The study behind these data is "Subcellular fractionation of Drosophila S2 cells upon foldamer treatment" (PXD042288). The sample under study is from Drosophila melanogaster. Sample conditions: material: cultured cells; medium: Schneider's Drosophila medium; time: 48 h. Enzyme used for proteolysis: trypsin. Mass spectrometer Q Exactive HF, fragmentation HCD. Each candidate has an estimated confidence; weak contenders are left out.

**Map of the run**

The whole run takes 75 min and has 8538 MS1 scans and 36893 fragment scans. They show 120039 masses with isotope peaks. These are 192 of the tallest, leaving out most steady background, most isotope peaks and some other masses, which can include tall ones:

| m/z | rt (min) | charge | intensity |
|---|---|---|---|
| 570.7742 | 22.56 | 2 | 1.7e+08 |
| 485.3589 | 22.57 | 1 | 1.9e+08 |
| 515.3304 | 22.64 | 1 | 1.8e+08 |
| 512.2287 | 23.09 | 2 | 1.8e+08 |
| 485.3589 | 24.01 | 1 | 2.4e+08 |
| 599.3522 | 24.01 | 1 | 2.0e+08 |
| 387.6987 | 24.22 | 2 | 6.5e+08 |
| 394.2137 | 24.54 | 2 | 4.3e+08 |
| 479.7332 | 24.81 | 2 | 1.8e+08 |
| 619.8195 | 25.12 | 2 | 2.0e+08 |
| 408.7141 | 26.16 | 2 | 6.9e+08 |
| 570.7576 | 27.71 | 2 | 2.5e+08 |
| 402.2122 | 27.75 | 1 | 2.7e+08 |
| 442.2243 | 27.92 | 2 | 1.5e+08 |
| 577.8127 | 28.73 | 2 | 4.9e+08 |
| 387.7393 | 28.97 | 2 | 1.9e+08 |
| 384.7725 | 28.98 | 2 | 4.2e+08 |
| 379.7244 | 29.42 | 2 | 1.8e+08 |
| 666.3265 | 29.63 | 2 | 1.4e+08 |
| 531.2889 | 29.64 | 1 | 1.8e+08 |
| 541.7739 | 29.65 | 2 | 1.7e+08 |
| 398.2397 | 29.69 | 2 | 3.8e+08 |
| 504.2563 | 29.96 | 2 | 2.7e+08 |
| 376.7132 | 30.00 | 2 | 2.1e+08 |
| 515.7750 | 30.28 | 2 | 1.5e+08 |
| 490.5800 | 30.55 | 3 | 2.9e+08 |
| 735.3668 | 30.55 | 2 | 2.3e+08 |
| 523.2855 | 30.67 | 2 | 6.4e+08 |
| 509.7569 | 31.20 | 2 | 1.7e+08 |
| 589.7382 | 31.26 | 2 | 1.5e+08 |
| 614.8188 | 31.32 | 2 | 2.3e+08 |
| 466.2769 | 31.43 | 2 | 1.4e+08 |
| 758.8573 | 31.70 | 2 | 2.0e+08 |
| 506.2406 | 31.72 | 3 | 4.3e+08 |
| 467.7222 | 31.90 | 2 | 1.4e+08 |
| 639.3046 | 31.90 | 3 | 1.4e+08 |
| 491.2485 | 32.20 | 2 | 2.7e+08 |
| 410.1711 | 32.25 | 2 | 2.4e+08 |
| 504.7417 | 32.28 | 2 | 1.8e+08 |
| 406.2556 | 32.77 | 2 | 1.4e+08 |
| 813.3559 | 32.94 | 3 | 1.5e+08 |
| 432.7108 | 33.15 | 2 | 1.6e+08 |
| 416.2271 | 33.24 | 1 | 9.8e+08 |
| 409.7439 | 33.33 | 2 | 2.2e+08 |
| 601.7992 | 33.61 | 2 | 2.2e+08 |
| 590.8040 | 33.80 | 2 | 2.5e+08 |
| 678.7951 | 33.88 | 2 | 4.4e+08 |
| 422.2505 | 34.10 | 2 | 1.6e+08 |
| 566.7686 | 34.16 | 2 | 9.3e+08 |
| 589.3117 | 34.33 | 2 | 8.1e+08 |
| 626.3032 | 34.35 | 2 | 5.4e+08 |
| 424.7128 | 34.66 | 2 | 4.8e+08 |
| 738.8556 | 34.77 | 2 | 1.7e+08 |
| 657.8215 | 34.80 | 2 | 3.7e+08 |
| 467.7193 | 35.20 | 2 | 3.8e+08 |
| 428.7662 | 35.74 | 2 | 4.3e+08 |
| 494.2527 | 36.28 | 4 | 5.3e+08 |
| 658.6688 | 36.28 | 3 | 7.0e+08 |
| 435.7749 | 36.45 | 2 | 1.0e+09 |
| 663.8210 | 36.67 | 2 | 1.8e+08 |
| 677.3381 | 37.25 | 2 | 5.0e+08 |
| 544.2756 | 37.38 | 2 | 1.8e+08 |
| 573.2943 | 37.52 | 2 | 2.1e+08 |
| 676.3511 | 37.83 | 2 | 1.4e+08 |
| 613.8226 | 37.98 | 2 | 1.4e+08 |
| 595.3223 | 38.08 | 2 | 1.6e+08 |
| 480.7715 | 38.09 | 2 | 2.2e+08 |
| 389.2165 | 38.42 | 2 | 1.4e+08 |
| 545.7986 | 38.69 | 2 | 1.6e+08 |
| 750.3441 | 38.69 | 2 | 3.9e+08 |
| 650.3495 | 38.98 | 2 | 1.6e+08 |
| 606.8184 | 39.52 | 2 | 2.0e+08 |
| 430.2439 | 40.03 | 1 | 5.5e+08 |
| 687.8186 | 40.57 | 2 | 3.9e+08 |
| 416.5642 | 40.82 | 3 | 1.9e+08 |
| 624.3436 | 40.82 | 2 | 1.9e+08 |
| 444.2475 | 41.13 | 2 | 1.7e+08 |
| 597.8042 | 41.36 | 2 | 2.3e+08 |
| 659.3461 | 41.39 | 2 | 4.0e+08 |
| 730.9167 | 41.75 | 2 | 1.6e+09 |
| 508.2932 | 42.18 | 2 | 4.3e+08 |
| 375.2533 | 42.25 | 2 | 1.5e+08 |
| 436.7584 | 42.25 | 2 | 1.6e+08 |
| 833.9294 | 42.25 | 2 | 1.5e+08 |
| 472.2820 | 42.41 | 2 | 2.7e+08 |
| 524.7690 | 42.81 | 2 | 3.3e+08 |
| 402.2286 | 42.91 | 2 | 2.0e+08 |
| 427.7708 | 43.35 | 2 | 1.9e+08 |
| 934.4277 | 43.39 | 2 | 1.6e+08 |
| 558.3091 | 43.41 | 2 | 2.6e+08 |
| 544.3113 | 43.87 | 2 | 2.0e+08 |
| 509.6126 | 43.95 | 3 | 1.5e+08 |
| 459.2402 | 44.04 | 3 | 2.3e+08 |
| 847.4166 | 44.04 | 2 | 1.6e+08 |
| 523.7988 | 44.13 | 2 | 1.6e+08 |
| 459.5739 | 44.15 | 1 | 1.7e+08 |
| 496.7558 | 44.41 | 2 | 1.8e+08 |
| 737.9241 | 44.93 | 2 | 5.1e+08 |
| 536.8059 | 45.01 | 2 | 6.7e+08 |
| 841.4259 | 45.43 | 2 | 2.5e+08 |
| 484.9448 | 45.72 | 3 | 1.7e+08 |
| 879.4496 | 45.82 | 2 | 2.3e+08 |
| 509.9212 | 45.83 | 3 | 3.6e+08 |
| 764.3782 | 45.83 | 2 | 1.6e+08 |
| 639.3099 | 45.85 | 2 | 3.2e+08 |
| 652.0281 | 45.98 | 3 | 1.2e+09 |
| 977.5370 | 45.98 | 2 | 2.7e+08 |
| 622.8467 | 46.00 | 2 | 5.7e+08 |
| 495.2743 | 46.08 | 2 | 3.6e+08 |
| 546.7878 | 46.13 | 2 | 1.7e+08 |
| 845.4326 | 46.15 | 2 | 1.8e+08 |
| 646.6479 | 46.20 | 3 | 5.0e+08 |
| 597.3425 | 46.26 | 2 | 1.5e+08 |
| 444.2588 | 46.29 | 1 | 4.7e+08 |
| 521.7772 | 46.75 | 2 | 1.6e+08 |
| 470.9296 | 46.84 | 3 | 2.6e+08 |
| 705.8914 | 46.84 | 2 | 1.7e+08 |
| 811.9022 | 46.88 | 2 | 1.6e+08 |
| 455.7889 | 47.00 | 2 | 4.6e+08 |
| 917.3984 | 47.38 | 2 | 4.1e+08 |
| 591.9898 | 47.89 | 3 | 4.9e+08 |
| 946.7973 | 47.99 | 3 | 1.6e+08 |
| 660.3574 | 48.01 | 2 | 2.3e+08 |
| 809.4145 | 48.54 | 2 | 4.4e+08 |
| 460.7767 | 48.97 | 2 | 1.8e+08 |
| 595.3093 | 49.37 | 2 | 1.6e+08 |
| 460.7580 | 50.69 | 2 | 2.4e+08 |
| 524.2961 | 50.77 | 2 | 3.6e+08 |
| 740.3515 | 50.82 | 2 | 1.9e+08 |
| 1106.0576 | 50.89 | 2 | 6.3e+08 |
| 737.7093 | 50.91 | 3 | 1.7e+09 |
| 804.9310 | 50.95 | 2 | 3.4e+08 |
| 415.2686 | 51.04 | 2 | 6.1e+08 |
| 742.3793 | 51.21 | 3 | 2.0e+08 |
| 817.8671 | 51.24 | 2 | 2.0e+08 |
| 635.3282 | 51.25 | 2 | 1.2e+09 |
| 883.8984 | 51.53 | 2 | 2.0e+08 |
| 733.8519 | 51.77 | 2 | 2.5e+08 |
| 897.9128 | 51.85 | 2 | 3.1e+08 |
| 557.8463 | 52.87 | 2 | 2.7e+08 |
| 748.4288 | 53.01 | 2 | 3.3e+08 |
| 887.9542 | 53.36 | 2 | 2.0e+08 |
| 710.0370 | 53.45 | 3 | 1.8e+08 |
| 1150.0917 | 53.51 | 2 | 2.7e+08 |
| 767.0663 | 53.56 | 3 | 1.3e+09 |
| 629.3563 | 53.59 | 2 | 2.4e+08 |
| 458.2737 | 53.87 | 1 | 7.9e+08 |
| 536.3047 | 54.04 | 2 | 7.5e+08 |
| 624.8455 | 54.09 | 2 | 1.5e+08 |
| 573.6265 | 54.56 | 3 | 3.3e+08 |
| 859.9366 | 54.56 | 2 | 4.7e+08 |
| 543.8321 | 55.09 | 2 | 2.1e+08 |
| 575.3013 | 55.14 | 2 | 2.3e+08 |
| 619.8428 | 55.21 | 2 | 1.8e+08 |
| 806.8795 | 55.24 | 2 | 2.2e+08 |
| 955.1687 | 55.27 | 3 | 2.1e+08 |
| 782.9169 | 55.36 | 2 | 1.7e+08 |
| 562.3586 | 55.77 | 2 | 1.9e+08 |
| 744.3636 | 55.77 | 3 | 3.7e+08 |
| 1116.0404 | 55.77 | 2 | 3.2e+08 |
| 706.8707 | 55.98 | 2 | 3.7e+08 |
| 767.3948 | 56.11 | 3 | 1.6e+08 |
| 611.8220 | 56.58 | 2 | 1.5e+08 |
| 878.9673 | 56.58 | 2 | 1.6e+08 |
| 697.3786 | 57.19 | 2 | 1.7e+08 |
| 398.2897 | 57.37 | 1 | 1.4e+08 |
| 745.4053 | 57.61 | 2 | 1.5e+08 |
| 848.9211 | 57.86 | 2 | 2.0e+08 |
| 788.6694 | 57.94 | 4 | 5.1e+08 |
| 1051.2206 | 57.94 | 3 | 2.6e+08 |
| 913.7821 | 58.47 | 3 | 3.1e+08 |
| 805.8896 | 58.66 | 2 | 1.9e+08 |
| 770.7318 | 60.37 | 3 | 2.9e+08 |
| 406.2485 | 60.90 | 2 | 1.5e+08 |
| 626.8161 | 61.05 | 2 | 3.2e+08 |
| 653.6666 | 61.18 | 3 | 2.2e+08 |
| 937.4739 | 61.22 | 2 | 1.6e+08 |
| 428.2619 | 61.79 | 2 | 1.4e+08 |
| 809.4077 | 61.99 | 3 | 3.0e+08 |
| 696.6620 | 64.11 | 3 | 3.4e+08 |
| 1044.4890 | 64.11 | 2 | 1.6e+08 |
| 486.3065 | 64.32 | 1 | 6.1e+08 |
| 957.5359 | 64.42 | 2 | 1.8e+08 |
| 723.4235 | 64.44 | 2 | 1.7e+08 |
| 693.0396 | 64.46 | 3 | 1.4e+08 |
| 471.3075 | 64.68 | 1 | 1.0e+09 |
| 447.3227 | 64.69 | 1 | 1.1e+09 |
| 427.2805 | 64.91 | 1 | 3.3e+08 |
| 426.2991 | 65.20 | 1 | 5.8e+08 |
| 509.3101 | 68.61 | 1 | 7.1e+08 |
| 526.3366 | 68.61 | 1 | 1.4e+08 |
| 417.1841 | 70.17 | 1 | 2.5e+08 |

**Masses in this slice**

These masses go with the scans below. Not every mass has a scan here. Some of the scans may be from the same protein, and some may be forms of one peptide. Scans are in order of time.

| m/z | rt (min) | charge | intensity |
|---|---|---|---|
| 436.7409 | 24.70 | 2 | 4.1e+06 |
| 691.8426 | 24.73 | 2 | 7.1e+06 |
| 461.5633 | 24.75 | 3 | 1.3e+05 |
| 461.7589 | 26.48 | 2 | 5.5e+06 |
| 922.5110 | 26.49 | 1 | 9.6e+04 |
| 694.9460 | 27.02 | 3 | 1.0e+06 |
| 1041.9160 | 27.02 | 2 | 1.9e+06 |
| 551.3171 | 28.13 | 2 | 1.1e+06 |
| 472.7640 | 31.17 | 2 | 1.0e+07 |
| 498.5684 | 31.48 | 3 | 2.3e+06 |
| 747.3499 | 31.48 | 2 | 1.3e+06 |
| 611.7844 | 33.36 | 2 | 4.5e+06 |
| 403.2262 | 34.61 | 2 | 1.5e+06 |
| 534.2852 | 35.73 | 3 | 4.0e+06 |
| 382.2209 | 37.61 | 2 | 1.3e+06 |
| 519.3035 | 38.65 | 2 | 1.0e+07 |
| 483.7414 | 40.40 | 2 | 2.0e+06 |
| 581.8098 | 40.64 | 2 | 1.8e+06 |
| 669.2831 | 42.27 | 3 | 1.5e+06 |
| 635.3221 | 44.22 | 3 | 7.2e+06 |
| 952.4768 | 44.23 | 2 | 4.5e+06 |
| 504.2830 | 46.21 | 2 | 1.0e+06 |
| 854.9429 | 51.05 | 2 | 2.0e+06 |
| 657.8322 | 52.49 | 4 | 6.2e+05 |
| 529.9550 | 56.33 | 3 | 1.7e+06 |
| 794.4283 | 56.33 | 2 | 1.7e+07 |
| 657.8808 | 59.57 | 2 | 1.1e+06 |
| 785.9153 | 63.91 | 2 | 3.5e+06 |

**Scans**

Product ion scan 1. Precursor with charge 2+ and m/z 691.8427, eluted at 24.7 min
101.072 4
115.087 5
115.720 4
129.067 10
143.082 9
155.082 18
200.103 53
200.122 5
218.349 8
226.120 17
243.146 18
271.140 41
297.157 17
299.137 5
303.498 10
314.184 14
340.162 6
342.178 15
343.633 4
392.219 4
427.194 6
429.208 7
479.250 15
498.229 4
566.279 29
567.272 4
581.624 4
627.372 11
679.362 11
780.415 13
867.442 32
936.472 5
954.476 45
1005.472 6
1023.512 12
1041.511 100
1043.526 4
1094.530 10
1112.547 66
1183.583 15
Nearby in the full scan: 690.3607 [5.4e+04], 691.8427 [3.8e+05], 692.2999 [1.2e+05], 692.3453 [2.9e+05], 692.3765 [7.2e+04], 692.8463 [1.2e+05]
Candidate: GAAAASSSTISSSSAK
Conf.: 99%
Lower-ranked matches: none
Peak assignments: 101.072: a2, 115.087: AA-CO internal, 129.067: b2, 143.082: AA internal, 200.103: b3, 243.146: a4, 271.140: b4, 314.184: a5, 342.178: b5, 392.219: y4, 429.208: b6, 479.250: y5, 498.229: b7-H2O, 566.279: y6, 679.362: y7, 780.415: y8, 867.442: y9, 936.472: y10-H2O, 954.476: y10, 1023.512: y11-H2O, 1041.511: y11, 1094.530: y12-H2O, 1112.547: y12, 1183.583: y13

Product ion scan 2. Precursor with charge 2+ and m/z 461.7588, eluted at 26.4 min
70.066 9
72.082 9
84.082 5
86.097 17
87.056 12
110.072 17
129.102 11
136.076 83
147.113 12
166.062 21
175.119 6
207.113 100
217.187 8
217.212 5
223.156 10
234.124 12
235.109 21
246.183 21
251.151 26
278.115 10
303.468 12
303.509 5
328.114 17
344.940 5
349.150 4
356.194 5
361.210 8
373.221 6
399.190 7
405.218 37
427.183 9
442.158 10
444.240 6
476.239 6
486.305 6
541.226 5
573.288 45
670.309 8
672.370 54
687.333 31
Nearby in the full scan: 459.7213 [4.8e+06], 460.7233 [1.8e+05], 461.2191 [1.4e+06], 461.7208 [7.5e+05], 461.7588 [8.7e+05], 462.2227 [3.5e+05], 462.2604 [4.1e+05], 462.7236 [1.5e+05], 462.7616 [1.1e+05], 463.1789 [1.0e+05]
Candidate: IHGELPTR
Conf.: 99%
Lower-ranked matches: none
Peak assignments: 70.066: imm. P, 86.097: imm. L/I, 110.072: imm. H, 175.119: y1, 223.156: a2, 251.151: b2, 356.194: y3-NH3, 373.221: y3, 405.218: y7^2+, 486.305: y4, 672.370: y6

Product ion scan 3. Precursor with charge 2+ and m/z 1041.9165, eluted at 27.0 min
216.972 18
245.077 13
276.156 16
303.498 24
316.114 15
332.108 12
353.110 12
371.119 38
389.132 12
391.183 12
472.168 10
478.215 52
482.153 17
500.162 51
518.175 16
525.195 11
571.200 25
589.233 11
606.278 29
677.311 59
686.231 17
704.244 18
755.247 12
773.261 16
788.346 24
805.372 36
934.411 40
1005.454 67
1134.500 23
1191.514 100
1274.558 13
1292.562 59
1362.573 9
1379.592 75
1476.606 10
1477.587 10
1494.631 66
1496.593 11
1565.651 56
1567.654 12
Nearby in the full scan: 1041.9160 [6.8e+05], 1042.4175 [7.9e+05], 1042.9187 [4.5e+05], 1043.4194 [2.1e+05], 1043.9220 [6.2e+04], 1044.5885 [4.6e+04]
Candidate: EGSDEADSTGEAEQAQSDEK
Conf.: 99%
Lower-ranked matches: none
Peak assignments: 245.077: DE internal, 276.156: y2, 316.114: DEA internal, 332.108: SDE internal, 371.119: b4-H2O, 389.132: b4, 391.183: y3, 478.215: y4, 500.162: b5-H2O, 518.175: b5, 571.200: b6-H2O, 606.278: y5, 677.311: y6, 686.231: b7-H2O, 704.244: b7, 773.261: b8-H2O, 788.346: y7-NH3, 805.372: y7, 934.411: y8, 1005.454: y9, 1134.500: y10, 1191.514: y11, 1274.558: y12-H2O, 1292.562: y12, 1362.573: y13-NH3, 1379.592: y13, 1476.606: y14-H2O, 1477.587: y14-NH3, 1494.631: y14, 1565.651: y15

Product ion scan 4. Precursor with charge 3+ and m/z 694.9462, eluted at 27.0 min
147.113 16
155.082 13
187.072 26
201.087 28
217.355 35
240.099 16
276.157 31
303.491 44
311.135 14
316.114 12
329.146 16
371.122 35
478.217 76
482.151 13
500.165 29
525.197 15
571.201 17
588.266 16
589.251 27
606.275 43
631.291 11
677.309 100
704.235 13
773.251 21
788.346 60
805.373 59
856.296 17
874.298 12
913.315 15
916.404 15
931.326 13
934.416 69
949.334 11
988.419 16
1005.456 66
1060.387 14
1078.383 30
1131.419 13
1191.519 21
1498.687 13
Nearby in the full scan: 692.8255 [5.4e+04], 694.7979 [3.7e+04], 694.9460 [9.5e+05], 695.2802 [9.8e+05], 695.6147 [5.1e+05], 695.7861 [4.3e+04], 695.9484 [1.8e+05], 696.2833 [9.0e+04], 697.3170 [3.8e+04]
Same neutral mass as scan 3, in a different charge state and at about the same time. The peaks in common include that scan's y2, y4, y5, y6, y7, y8, y9 and y11.
Candidate: EGSDEADSTGEAEQAQSDEK
Conf.: 99%
Lower-ranked matches: none
Peak assignments: 147.113: y1, 187.072: b2, 201.087: EA internal, 276.157: y2, 311.135: AEQ-H2O internal, 316.114: DEA internal, 329.146: AEQ internal, 371.122: b4-H2O, 478.217: y4, 500.165: b5-H2O, 571.201: b6-H2O, 588.266: y5-H2O, 589.251: y5-NH3, 606.275: y5, 677.309: y6, 704.235: b7, 773.251: b8-H2O, 788.346: y7-NH3, 805.373: y7, 874.298: b9-H2O, 916.404: y8-H2O, 931.326: b10-H2O, 934.416: y8, 949.334: b10, 988.419: y9-NH3, 1005.456: y9, 1060.387: b11-H2O, 1078.383: b11, 1131.419: b12-H2O, 1191.519: y11

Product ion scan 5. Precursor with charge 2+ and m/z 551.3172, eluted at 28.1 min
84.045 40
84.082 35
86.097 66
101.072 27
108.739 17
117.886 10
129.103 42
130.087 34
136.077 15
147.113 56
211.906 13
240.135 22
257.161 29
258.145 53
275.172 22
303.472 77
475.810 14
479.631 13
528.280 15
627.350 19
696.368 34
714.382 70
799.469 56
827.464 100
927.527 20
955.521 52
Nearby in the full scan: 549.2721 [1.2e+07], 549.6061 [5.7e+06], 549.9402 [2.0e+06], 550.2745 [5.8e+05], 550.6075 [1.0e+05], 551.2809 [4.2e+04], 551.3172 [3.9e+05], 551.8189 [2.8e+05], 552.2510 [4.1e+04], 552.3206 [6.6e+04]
Candidate: IREEVSIQK
Conf.: 99%
Lower-ranked matches: none
Peak assignments: 84.045: imm. E-H2O, 84.082: imm. K-NH3, 86.097: imm. L/I, 101.072: imm. Q, 129.103: y1-H2O, 130.087: y1-NH3, 147.113: y1, 257.161: y2-H2O, 258.145: y2-NH3, 275.172: y2, 528.280: b4, 627.350: b5, 696.368: b6-H2O, 714.382: b6, 799.469: a7, 827.464: b7, 927.527: a8, 955.521: b8

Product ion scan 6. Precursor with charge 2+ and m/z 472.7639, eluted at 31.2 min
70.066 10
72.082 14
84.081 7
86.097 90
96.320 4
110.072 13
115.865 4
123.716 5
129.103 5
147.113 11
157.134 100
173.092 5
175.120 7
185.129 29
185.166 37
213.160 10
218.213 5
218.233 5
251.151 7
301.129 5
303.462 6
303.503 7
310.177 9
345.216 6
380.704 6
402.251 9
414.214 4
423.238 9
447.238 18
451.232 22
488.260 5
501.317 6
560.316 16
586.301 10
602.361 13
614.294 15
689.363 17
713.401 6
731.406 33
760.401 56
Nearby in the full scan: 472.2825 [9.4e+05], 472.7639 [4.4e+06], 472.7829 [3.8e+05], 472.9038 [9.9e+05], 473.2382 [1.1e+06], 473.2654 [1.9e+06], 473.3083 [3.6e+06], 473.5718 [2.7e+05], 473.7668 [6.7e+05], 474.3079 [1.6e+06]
Candidate: ALAELHYK
Conf.: 99%
Lower-ranked matches: none
Peak assignments: 84.081: imm. K-NH3, 86.097: imm. L/I, 110.072: imm. H, 129.103: y1-H2O, 147.113: y1, 157.134: a2, 185.129: b2, 251.151: LH internal, 301.129: HY internal, 310.177: y2, 380.704: y6^2+, 414.214: LHY internal, 447.238: y3, 451.232: AELH internal, 560.316: y4, 689.363: y5, 760.401: y6

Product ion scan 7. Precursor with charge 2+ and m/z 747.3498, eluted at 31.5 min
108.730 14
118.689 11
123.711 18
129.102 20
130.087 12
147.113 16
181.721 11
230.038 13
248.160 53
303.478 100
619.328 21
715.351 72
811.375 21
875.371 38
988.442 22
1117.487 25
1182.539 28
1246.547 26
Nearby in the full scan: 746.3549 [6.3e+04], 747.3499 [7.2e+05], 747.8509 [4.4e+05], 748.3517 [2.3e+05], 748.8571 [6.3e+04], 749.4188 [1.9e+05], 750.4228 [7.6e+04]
Candidate: DRNNM[+15.9949]LDLEETK
Conf.: 90%
Lower-ranked matches: none
Peak assignments: 129.102: y1-H2O, 130.087: y1-NH3, 147.113: y1, 248.160: y2, 619.328: y5, 715.351: parent-CH4SO^2+, 875.371: b7, 988.442: b8, 1117.487: b9, 1182.539: b10-CH4SO, 1246.547: b10

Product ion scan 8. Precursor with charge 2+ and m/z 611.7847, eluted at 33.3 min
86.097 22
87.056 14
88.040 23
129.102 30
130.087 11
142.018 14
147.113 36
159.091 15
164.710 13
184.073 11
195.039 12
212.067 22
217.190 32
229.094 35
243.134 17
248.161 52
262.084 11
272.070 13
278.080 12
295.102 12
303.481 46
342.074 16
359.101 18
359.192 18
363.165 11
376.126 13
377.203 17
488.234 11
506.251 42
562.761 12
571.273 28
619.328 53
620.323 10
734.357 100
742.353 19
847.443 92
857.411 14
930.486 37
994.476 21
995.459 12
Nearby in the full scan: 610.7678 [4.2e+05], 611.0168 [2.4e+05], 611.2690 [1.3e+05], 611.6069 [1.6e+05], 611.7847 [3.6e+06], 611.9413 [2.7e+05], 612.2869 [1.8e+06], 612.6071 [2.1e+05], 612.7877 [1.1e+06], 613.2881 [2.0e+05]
Against scan 7, this peptide measures about 271.13 Da lighter. The peaks in common include scan 7's y1, y2 and y5.
Candidate: NNM[+15.9949]LDLEETK
Conf.: 99%
Lower-ranked matches: none
Peak assignments: 86.097: imm. L/I, 87.056: a1, 88.040: imm. D, 129.102: y1-H2O, 130.087: y1-NH3, 147.113: y1, 212.067: b2-NH3, 229.094: b2, 243.134: LE internal, 248.161: y2, 262.084: NM[+15.9949] internal, 359.101: b3-NH3, 359.192: y3-H2O, 376.126: b3, 377.203: y3, 488.234: y4-H2O, 506.251: y4, 619.328: y5, 734.357: y6, 847.443: y7, 994.476: y8

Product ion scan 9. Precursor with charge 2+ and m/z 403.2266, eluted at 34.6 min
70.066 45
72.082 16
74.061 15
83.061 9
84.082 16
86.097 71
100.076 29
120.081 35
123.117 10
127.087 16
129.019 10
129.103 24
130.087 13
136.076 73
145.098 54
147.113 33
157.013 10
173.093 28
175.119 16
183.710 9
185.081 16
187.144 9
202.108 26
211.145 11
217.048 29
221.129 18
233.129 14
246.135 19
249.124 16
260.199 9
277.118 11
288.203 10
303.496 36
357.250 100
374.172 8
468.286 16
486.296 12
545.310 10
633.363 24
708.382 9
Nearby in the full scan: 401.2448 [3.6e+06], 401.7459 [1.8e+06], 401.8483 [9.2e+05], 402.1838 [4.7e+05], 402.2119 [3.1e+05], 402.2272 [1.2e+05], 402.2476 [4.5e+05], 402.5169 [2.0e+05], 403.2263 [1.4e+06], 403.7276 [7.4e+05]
Candidate: ATFEPLK
Conf.: 99%
Lower-ranked matches: none
Peak assignments: 70.066: imm. P, 74.061: imm. T, 84.082: imm. K-NH3, 86.097: imm. L/I, 120.081: imm. F, 129.103: y1-H2O, 130.087: y1-NH3, 145.098: a2, 147.113: y1, 173.093: b2, 211.145: PL internal, 221.129: TF-CO internal, 249.124: TF internal, 260.199: y2, 277.118: FE internal, 357.250: y3, 374.172: FEP internal, 468.286: y4-H2O, 486.296: y4, 633.363: y5

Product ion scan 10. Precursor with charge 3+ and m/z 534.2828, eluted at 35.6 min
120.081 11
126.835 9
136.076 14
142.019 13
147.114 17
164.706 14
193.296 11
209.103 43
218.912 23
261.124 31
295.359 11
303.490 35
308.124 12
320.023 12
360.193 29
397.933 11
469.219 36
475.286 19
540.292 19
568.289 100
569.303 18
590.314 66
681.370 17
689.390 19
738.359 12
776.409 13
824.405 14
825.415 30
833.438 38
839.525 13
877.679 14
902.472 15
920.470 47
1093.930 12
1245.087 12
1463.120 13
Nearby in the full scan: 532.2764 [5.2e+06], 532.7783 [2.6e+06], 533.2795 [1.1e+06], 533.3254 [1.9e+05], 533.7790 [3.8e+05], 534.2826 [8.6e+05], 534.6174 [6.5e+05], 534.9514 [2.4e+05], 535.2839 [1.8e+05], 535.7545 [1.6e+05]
Candidate: AHPYVISGSVDQTVK
Conf.: 99%
Lower-ranked matches: none
Peak assignments: 136.076: imm. Y, 147.114: y1, 209.103: b2, 261.124: PY internal, 360.193: PYV internal, 469.219: b4, 475.286: y4, 540.292: a5, 568.289: b5, 590.314: y5, 681.370: b6, 689.390: y6, 776.409: y7, 825.415: b8, 833.438: y8, 920.470: y9

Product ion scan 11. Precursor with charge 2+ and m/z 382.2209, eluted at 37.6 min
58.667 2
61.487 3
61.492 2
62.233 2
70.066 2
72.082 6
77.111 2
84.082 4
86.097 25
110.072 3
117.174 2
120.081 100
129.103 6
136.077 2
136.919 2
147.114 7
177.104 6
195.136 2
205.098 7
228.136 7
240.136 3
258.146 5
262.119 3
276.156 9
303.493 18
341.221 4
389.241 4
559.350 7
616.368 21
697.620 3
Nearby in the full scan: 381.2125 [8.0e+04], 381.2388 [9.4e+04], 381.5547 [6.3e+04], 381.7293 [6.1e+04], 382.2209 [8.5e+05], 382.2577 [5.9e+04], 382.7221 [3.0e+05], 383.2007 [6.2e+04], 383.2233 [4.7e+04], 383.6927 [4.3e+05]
Candidate: FGGLLEK
Conf.: 99%
Lower-ranked matches: none
Peak assignments: 84.082: imm. K-NH3, 86.097: imm. L/I, 120.081: imm. F, 129.103: y1-H2O, 147.114: y1, 177.104: a2, 205.098: b2, 228.136: GGL internal, 258.146: y2-H2O, 262.119: b3, 276.156: y2, 341.221: GGLL internal, 389.241: y3, 559.350: y5, 616.368: y6

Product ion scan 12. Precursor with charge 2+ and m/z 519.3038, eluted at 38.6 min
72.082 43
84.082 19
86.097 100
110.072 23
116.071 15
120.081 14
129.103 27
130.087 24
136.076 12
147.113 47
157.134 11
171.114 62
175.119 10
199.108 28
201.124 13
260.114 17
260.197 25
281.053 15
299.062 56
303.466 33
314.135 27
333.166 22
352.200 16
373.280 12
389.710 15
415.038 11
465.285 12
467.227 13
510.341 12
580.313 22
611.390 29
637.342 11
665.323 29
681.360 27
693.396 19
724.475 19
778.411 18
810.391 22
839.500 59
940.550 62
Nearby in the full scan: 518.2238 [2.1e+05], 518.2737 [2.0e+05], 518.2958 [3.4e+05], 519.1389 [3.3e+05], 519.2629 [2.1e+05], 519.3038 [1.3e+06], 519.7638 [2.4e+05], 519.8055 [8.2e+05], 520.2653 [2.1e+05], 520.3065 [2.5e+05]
Candidate: PTDITHLIK
Conf.: 99%
Lower-ranked matches: none
Peak assignments: 84.082: imm. K-NH3, 86.097: imm. L/I, 110.072: imm. H, 129.103: y1-H2O, 130.087: y1-NH3, 147.113: y1, 171.114: a2, 199.108: b2, 260.197: y2, 314.135: b3, 333.166: b6^2+, 352.200: ITH internal, 373.280: y3, 389.710: b7^2+, 465.285: ITHL internal, 467.227: DITH internal, 510.341: y4, 611.390: y5, 665.323: b6, 724.475: y6, 778.411: b7, 839.500: y7, 940.550: y8

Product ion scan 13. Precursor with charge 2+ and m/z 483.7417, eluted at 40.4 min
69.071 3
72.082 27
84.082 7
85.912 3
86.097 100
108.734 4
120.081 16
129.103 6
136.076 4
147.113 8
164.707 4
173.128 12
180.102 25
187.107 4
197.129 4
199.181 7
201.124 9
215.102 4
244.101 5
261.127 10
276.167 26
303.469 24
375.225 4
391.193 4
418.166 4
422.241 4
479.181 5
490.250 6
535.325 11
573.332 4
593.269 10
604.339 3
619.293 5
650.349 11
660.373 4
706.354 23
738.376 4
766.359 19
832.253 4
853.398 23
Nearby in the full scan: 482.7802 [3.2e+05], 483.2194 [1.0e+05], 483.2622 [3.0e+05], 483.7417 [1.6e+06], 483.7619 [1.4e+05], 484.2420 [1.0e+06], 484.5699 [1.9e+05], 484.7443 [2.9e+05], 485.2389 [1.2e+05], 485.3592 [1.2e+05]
Candidate: ISFEDVEK
Conf.: 99%
Lower-ranked matches: none
Peak assignments: 72.082: imm. V, 84.082: imm. K-NH3, 86.097: imm. L/I, 120.081: imm. F, 129.103: y1-H2O, 147.113: y1, 173.128: a2, 187.107: DV-CO internal, 201.124: b2, 215.102: DV internal, 375.225: y3, 479.181: SFED internal, 490.250: y4, 619.293: y5, 766.359: y6, 853.398: y7

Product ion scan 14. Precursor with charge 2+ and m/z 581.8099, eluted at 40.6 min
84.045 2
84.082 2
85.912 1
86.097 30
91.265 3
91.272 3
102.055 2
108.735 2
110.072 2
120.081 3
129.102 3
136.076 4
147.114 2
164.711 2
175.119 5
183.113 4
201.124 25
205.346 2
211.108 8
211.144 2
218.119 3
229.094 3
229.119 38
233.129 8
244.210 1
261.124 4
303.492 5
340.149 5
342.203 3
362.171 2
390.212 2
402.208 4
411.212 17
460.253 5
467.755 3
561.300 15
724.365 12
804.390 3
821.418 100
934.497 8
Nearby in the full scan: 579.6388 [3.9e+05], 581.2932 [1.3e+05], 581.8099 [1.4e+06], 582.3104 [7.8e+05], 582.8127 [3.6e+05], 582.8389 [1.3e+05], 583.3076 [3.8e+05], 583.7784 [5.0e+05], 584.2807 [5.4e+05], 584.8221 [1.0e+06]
Candidate: EVIPYTGVER
Conf.: 99%
Lower-ranked matches: none
Peak assignments: 84.045: imm. E-H2O, 86.097: imm. L/I, 102.055: a1, 136.076: imm. Y, 175.119: y1, 201.124: a2, 211.108: b2-H2O, 211.144: IP internal, 229.119: b2, 233.129: PY-CO internal, 261.124: PY internal, 342.203: b3, 362.171: PYT internal, 402.208: y7-H2O^2+, 411.212: y7^2+, 460.253: y4, 467.755: y8^2+, 561.300: y5, 724.365: y6, 804.390: y7-NH3, 821.418: y7, 934.497: y8

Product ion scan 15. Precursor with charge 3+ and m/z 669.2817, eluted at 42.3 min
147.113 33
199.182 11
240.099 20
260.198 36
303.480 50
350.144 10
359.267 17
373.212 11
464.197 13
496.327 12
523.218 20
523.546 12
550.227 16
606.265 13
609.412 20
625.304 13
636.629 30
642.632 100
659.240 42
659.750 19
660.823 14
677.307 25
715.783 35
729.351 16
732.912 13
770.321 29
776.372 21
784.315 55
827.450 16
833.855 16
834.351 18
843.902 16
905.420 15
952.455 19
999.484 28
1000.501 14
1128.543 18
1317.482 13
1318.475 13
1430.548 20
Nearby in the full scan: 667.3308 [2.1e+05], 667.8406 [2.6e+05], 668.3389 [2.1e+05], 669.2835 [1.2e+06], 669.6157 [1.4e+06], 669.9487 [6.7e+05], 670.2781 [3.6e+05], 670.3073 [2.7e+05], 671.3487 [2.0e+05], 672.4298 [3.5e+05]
Candidate: unidentified

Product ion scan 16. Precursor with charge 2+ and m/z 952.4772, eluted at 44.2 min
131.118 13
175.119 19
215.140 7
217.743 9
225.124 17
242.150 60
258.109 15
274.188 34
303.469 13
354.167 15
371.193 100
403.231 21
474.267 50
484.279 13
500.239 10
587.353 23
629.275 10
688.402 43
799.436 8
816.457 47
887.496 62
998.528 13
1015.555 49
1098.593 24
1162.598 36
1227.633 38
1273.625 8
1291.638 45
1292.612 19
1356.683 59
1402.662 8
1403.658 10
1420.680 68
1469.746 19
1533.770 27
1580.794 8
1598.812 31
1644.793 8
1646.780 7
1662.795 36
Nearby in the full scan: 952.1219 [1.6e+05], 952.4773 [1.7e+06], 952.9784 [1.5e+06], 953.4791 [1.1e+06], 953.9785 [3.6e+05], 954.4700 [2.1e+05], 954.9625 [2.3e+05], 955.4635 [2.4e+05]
Candidate: IQEIEEM[+15.9949]QAQTIAEVR
Conf.: 99%
Lower-ranked matches: none
Peak assignments: 175.119: y1, 215.140: TI internal, 225.124: b2-NH3, 242.150: b2, 258.109: QE internal, 274.188: y2, 354.167: b3-NH3, 371.193: b3, 403.231: y3, 474.267: y4, 484.279: b4, 500.239: QEIE internal, 587.353: y5, 688.402: y6, 799.436: y7-NH3, 816.457: y7, 887.496: y8, 998.528: y9-NH3, 1015.555: y9, 1098.593: y10-CH4SO, 1162.598: y10, 1227.633: y11-CH4SO, 1273.625: y11-H2O, 1291.638: y11, 1356.683: y12-CH4SO, 1402.662: y12-H2O, 1403.658: y12-NH3, 1420.680: y12, 1533.770: y13, 1598.812: y14-CH4SO, 1644.793: y14-H2O, 1662.795: y14

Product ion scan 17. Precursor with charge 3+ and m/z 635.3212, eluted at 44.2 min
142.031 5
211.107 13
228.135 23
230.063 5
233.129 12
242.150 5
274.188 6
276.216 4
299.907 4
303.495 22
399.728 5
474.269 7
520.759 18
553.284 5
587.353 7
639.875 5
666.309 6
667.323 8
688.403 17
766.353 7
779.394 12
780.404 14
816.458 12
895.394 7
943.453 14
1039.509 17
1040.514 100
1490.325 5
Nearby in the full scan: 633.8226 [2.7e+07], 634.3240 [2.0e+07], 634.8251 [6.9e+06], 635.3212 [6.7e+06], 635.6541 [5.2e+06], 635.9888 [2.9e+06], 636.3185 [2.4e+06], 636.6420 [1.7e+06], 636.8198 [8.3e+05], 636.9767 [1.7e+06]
Same neutral mass as scan 16, in a different charge state and at about the same time. Recurring here: that scan's b2, y2, y4, y5, y6 and y7.
Candidate: IQEIEEM[+15.9949]QAQTIAEVR
Conf.: 90%
Lower-ranked matches: none
Peak assignments: 242.150: b2, 274.188: y2, 399.728: y7-H2O^2+, 474.269: y4, 587.353: y5, 688.403: y6, 816.458: y7

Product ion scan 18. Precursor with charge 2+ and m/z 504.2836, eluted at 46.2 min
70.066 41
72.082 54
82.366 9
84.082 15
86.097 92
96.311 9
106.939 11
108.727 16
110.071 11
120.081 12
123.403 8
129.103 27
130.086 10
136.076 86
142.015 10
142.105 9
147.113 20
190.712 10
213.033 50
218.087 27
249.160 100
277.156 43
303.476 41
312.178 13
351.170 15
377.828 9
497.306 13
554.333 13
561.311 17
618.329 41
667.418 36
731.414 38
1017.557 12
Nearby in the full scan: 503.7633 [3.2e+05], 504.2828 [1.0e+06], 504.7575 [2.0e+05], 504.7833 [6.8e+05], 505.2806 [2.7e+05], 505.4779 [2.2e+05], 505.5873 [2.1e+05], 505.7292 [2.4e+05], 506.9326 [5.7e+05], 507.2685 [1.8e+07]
Candidate: YLLGPLGM[+15.9949]K
Conf.: 99%
Lower-ranked matches: none
Peak assignments: 70.066: imm. P, 84.082: imm. K-NH3, 86.097: imm. L/I, 129.103: y1-H2O, 130.086: y1-NH3, 136.076: imm. Y, 147.113: y1, 249.160: a2, 277.156: b2, 351.170: y3, 497.306: y5-CH4SO, 554.333: y6-CH4SO, 561.311: y5, 618.329: y6, 667.418: y7-CH4SO, 731.414: y7

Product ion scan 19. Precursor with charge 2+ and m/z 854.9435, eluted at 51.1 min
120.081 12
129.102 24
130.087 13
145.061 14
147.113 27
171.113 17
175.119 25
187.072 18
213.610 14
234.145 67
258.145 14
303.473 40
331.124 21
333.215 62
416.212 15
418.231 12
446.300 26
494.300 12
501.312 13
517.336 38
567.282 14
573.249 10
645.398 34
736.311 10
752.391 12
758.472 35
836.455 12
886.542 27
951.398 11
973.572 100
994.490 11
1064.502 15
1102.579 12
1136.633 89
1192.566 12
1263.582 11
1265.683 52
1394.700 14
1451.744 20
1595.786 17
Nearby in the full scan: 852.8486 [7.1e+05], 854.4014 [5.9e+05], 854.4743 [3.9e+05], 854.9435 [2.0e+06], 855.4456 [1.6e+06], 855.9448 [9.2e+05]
Candidate: IGSGEEYSQLQAIVSK
Conf.: 99%
Lower-ranked matches: none
Peak assignments: 129.102: y1-H2O, 130.087: y1-NH3, 145.061: GS internal, 147.113: y1, 171.113: b2, 187.072: GE internal, 234.145: y2, 258.145: b3, 331.124: GSGE internal, 333.215: y3, 446.300: y4, 517.336: y5, 573.249: b6, 645.398: y6, 736.311: b7, 758.472: y7, 886.542: y8, 951.398: b9, 973.572: y9, 1064.502: b10, 1136.633: y10, 1192.566: b11, 1263.582: b12, 1265.683: y11, 1394.700: y12, 1451.744: y13, 1595.786: y15

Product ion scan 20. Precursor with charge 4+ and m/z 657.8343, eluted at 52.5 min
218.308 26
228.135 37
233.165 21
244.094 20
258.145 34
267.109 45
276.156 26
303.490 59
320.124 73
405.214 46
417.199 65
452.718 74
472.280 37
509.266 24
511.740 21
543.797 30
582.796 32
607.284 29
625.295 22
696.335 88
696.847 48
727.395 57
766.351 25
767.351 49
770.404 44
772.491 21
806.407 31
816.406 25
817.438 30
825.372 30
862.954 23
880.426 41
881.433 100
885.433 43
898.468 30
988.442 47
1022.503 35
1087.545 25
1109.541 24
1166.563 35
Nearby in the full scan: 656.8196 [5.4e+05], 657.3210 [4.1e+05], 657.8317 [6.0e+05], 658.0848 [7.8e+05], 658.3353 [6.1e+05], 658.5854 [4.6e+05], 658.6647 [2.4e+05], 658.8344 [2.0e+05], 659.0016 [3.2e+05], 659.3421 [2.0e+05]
Candidate: HEATSVAHALFLDLTHDNPSPVEK
Conf.: 99%
Lower-ranked matches: none
Peak assignments: 258.145: y2-H2O, 267.109: b2, 276.156: y2, 417.199: b8^2+, 452.718: b9^2+, 472.280: y4, 509.266: b10^2+, 582.796: b11^2+, 607.284: b6-H2O, 625.295: b6, 696.335: b7, 696.847: b13^2+, 770.404: y7, 806.407: y14^2+, 862.954: y15^2+, 885.433: y8, 898.468: y16^2+, 1022.503: y9

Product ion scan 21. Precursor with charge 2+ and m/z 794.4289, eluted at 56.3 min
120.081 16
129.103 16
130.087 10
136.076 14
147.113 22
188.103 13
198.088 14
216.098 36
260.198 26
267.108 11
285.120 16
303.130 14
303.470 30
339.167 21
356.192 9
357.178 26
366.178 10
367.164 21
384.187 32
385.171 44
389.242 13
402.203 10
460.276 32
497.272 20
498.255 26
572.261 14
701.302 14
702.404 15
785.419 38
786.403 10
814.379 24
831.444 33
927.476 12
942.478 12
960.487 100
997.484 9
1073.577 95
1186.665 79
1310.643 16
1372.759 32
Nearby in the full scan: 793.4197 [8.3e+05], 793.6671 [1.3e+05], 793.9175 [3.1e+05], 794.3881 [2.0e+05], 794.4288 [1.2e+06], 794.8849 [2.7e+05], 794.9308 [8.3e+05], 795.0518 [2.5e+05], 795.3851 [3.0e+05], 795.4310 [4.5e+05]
Candidate: QSSVLIEEEIAEIK
Conf.: 99%
Lower-ranked matches: none
Peak assignments: 129.103: y1-H2O, 130.087: y1-NH3, 147.113: y1, 188.103: a2, 198.088: b2-H2O, 216.098: b2, 260.198: y2, 285.120: b3-H2O, 303.130: b3, 384.187: b4-H2O, 385.171: b4-NH3, 389.242: y3, 402.203: b4, 460.276: y4, 497.272: b5-H2O, 498.255: b5-NH3, 702.404: y6, 785.419: parent-H2O^2+, 831.444: y7, 942.478: y8-H2O, 960.487: y8, 997.484: b9-H2O, 1073.577: y9, 1186.665: y10, 1310.643: b12-H2O, 1372.759: y12

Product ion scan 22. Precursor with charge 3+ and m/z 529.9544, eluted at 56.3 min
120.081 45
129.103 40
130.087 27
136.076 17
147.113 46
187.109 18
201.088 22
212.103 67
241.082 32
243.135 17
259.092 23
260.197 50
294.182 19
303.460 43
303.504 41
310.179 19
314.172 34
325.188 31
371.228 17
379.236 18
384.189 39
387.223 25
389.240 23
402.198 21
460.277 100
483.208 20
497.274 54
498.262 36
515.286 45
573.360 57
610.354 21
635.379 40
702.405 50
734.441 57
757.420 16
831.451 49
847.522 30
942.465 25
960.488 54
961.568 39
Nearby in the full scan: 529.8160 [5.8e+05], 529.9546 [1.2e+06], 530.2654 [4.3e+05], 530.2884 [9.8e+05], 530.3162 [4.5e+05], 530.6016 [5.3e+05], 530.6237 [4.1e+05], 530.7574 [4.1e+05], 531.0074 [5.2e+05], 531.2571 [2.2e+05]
The same neutral mass as scan 21, in a different charge state and at about the same time. The peaks in common include that scan's b4, y1, y2, y3, y4, y6, y7 and y8.
Candidate: QSSVLIEEEIAEIK
Conf.: 99%
Lower-ranked matches: none
Peak assignments: 129.103: y1-H2O, 130.087: y1-NH3, 147.113: y1, 187.109: SV internal, 201.088: AE internal, 241.082: EE-H2O internal, 243.135: IE internal, 259.092: EE internal, 260.197: y2, 314.172: EIA internal, 371.228: y3-H2O, 384.189: b4-H2O, 387.223: SSVL internal, 389.240: y3, 402.198: b4, 460.277: y4, 497.274: b5-H2O, 498.262: b5-NH3, 515.286: b5, 573.360: y5, 610.354: b6-H2O, 702.405: y6, 757.420: b7, 831.451: y7, 960.488: y8

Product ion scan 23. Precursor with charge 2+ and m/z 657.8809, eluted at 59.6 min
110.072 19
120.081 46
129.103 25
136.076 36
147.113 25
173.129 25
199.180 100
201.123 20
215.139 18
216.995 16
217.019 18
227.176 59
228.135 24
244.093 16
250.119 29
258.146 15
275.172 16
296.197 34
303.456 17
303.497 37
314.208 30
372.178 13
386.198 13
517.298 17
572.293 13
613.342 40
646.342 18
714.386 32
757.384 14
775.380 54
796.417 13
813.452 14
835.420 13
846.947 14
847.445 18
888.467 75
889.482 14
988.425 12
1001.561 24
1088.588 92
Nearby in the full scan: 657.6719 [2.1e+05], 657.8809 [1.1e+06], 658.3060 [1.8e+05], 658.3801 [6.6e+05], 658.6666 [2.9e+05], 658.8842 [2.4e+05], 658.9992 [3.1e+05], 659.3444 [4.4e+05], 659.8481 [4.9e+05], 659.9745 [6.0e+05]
Candidate: LLSIIEEIEQK
Conf.: 99%
Lower-ranked matches: none
Peak assignments: 129.103: y1-H2O, 147.113: y1, 173.129: LS-CO internal, 199.180: a2, 201.123: LS internal, 227.176: b2, 258.146: y2-NH3, 275.172: y2, 296.197: b3-H2O, 314.208: b3, 372.178: IEE internal, 517.298: y4, 646.342: y5, 775.380: y6, 888.467: y7, 1001.561: y8, 1088.588: y9

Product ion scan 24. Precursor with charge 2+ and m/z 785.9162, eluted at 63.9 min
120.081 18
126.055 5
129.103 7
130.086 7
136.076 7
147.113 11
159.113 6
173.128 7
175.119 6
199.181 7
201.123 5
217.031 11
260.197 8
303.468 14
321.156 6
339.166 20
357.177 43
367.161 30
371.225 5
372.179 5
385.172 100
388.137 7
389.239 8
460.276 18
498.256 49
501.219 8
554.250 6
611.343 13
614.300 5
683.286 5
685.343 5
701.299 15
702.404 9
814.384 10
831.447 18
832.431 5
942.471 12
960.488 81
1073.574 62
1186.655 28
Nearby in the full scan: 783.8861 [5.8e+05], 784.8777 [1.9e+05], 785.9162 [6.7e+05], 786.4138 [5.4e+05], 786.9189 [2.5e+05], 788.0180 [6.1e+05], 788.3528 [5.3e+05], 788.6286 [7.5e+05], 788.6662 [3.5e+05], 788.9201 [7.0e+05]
Compared with scan 22, the neutral mass is about 17.02 Da lighter. Shared peaks include scan 22's y1, y2, y3, y4, y6, y7 and y8. Shifted by that mass: that scan's b4 to 385.172, b5 to 498.256.
Candidate: [-17.0265]-QSSVLIEEEIAEIK
Conf.: 99%
Lower-ranked matches: none
Peak assignments: 129.103: y1-H2O, 130.086: y1-NH3, 147.113: y1, 260.197: y2, 357.177: a4, 367.161: b4-H2O, 371.225: y3-H2O, 372.179: IEE internal, 385.172: b4, 388.137: EEE internal, 389.239: y3, 460.276: y4, 498.256: b5, 501.219: IEEE internal, 611.343: b6, 702.404: y6, 831.447: y7, 942.471: y8-H2O, 960.488: y8, 1073.574: y9, 1186.655: y10

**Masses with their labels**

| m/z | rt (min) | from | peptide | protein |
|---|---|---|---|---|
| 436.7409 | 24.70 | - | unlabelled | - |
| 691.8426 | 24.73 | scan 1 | GAAAASSSTISSSSAK | Nasp |
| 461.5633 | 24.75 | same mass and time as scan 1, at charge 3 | GAAAASSSTISSSSAK | Nasp |
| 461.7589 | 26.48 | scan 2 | IHGELPTR | Nasp |
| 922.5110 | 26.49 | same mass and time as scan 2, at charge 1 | IHGELPTR | Nasp |
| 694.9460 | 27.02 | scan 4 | EGSDEADSTGEAEQAQSDEK | Nasp |
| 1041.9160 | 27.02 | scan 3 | EGSDEADSTGEAEQAQSDEK | Nasp |
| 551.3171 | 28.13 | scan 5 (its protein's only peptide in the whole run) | IREEVSIQK | GEO05313p1 (Q9VI56) (rests on one peptide) |
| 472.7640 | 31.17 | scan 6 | ALAELHYK | Nasp |
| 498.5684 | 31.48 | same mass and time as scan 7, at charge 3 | DRNNM[+15.9949]LDLEETK | Nasp |
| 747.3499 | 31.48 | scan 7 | DRNNM[+15.9949]LDLEETK | Nasp |
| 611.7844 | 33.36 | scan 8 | NNM[+15.9949]LDLEETK | Nasp |
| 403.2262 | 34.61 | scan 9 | ATFEPLK | Glycogen debranching enzyme (C7LAB1) |
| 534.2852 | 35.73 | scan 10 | AHPYVISGSVDQTVK | Lis-1 |
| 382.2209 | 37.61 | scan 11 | FGGLLEK | Lis-1 |
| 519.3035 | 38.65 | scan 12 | PTDITHLIK | Nasp |
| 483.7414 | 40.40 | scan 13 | ISFEDVEK | Glycogen debranching enzyme (C7LAB1) |
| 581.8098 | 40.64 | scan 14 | EVIPYTGVER | Glycogen debranching enzyme (C7LAB1) |
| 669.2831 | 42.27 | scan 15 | unlabelled | - |
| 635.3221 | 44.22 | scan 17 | IQEIEEM[+15.9949]QAQTIAEVR | Nasp |
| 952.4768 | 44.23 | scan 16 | IQEIEEM[+15.9949]QAQTIAEVR | Nasp |
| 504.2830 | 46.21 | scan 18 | YLLGPLGM[+15.9949]K | Glycogen debranching enzyme (C7LAB1) |
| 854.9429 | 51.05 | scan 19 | IGSGEEYSQLQAIVSK | Glycogen debranching enzyme (C7LAB1) |
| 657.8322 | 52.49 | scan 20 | HEATSVAHALFLDLTHDNPSPVEK | Glycogen debranching enzyme (C7LAB1) |
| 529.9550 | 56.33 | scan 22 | QSSVLIEEEIAEIK | Nasp |
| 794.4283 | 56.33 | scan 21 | QSSVLIEEEIAEIK | Nasp |
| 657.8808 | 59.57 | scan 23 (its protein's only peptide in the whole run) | LLSIIEEIEQK | Rbf (rests on one peptide) |
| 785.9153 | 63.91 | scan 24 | [-17.0265]-QSSVLIEEEIAEIK | Nasp |

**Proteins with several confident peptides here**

- Scans 1, 2, 3, 4, 6, 7, 8, 12, 16, 17, 21, 22 and 24: 9 peptides of Nuclear autoantigenic sperm protein homolog (Nasp, Q9I7K6). These scans cover residues 177-196, 313-320, 324-331, 351-364, 373-384, 391-406 and 445-469 of its 492 residues.
- Scans 9, 13, 14, 18, 19 and 20: 6 peptides of Glycogen debranching enzyme (CG9485-RB, C7LAB1). These scans cover residues 314-321, 743-766, 998-1013, 1106-1112, 1411-1420 and 1509-1517 of its 1640 residues.
- Scans 10 and 11: 2 peptides of Lissencephaly-1 homolog (Lis-1, Q7KNS3). These scans cover residues 47-53 and 392-406 of its 411 residues.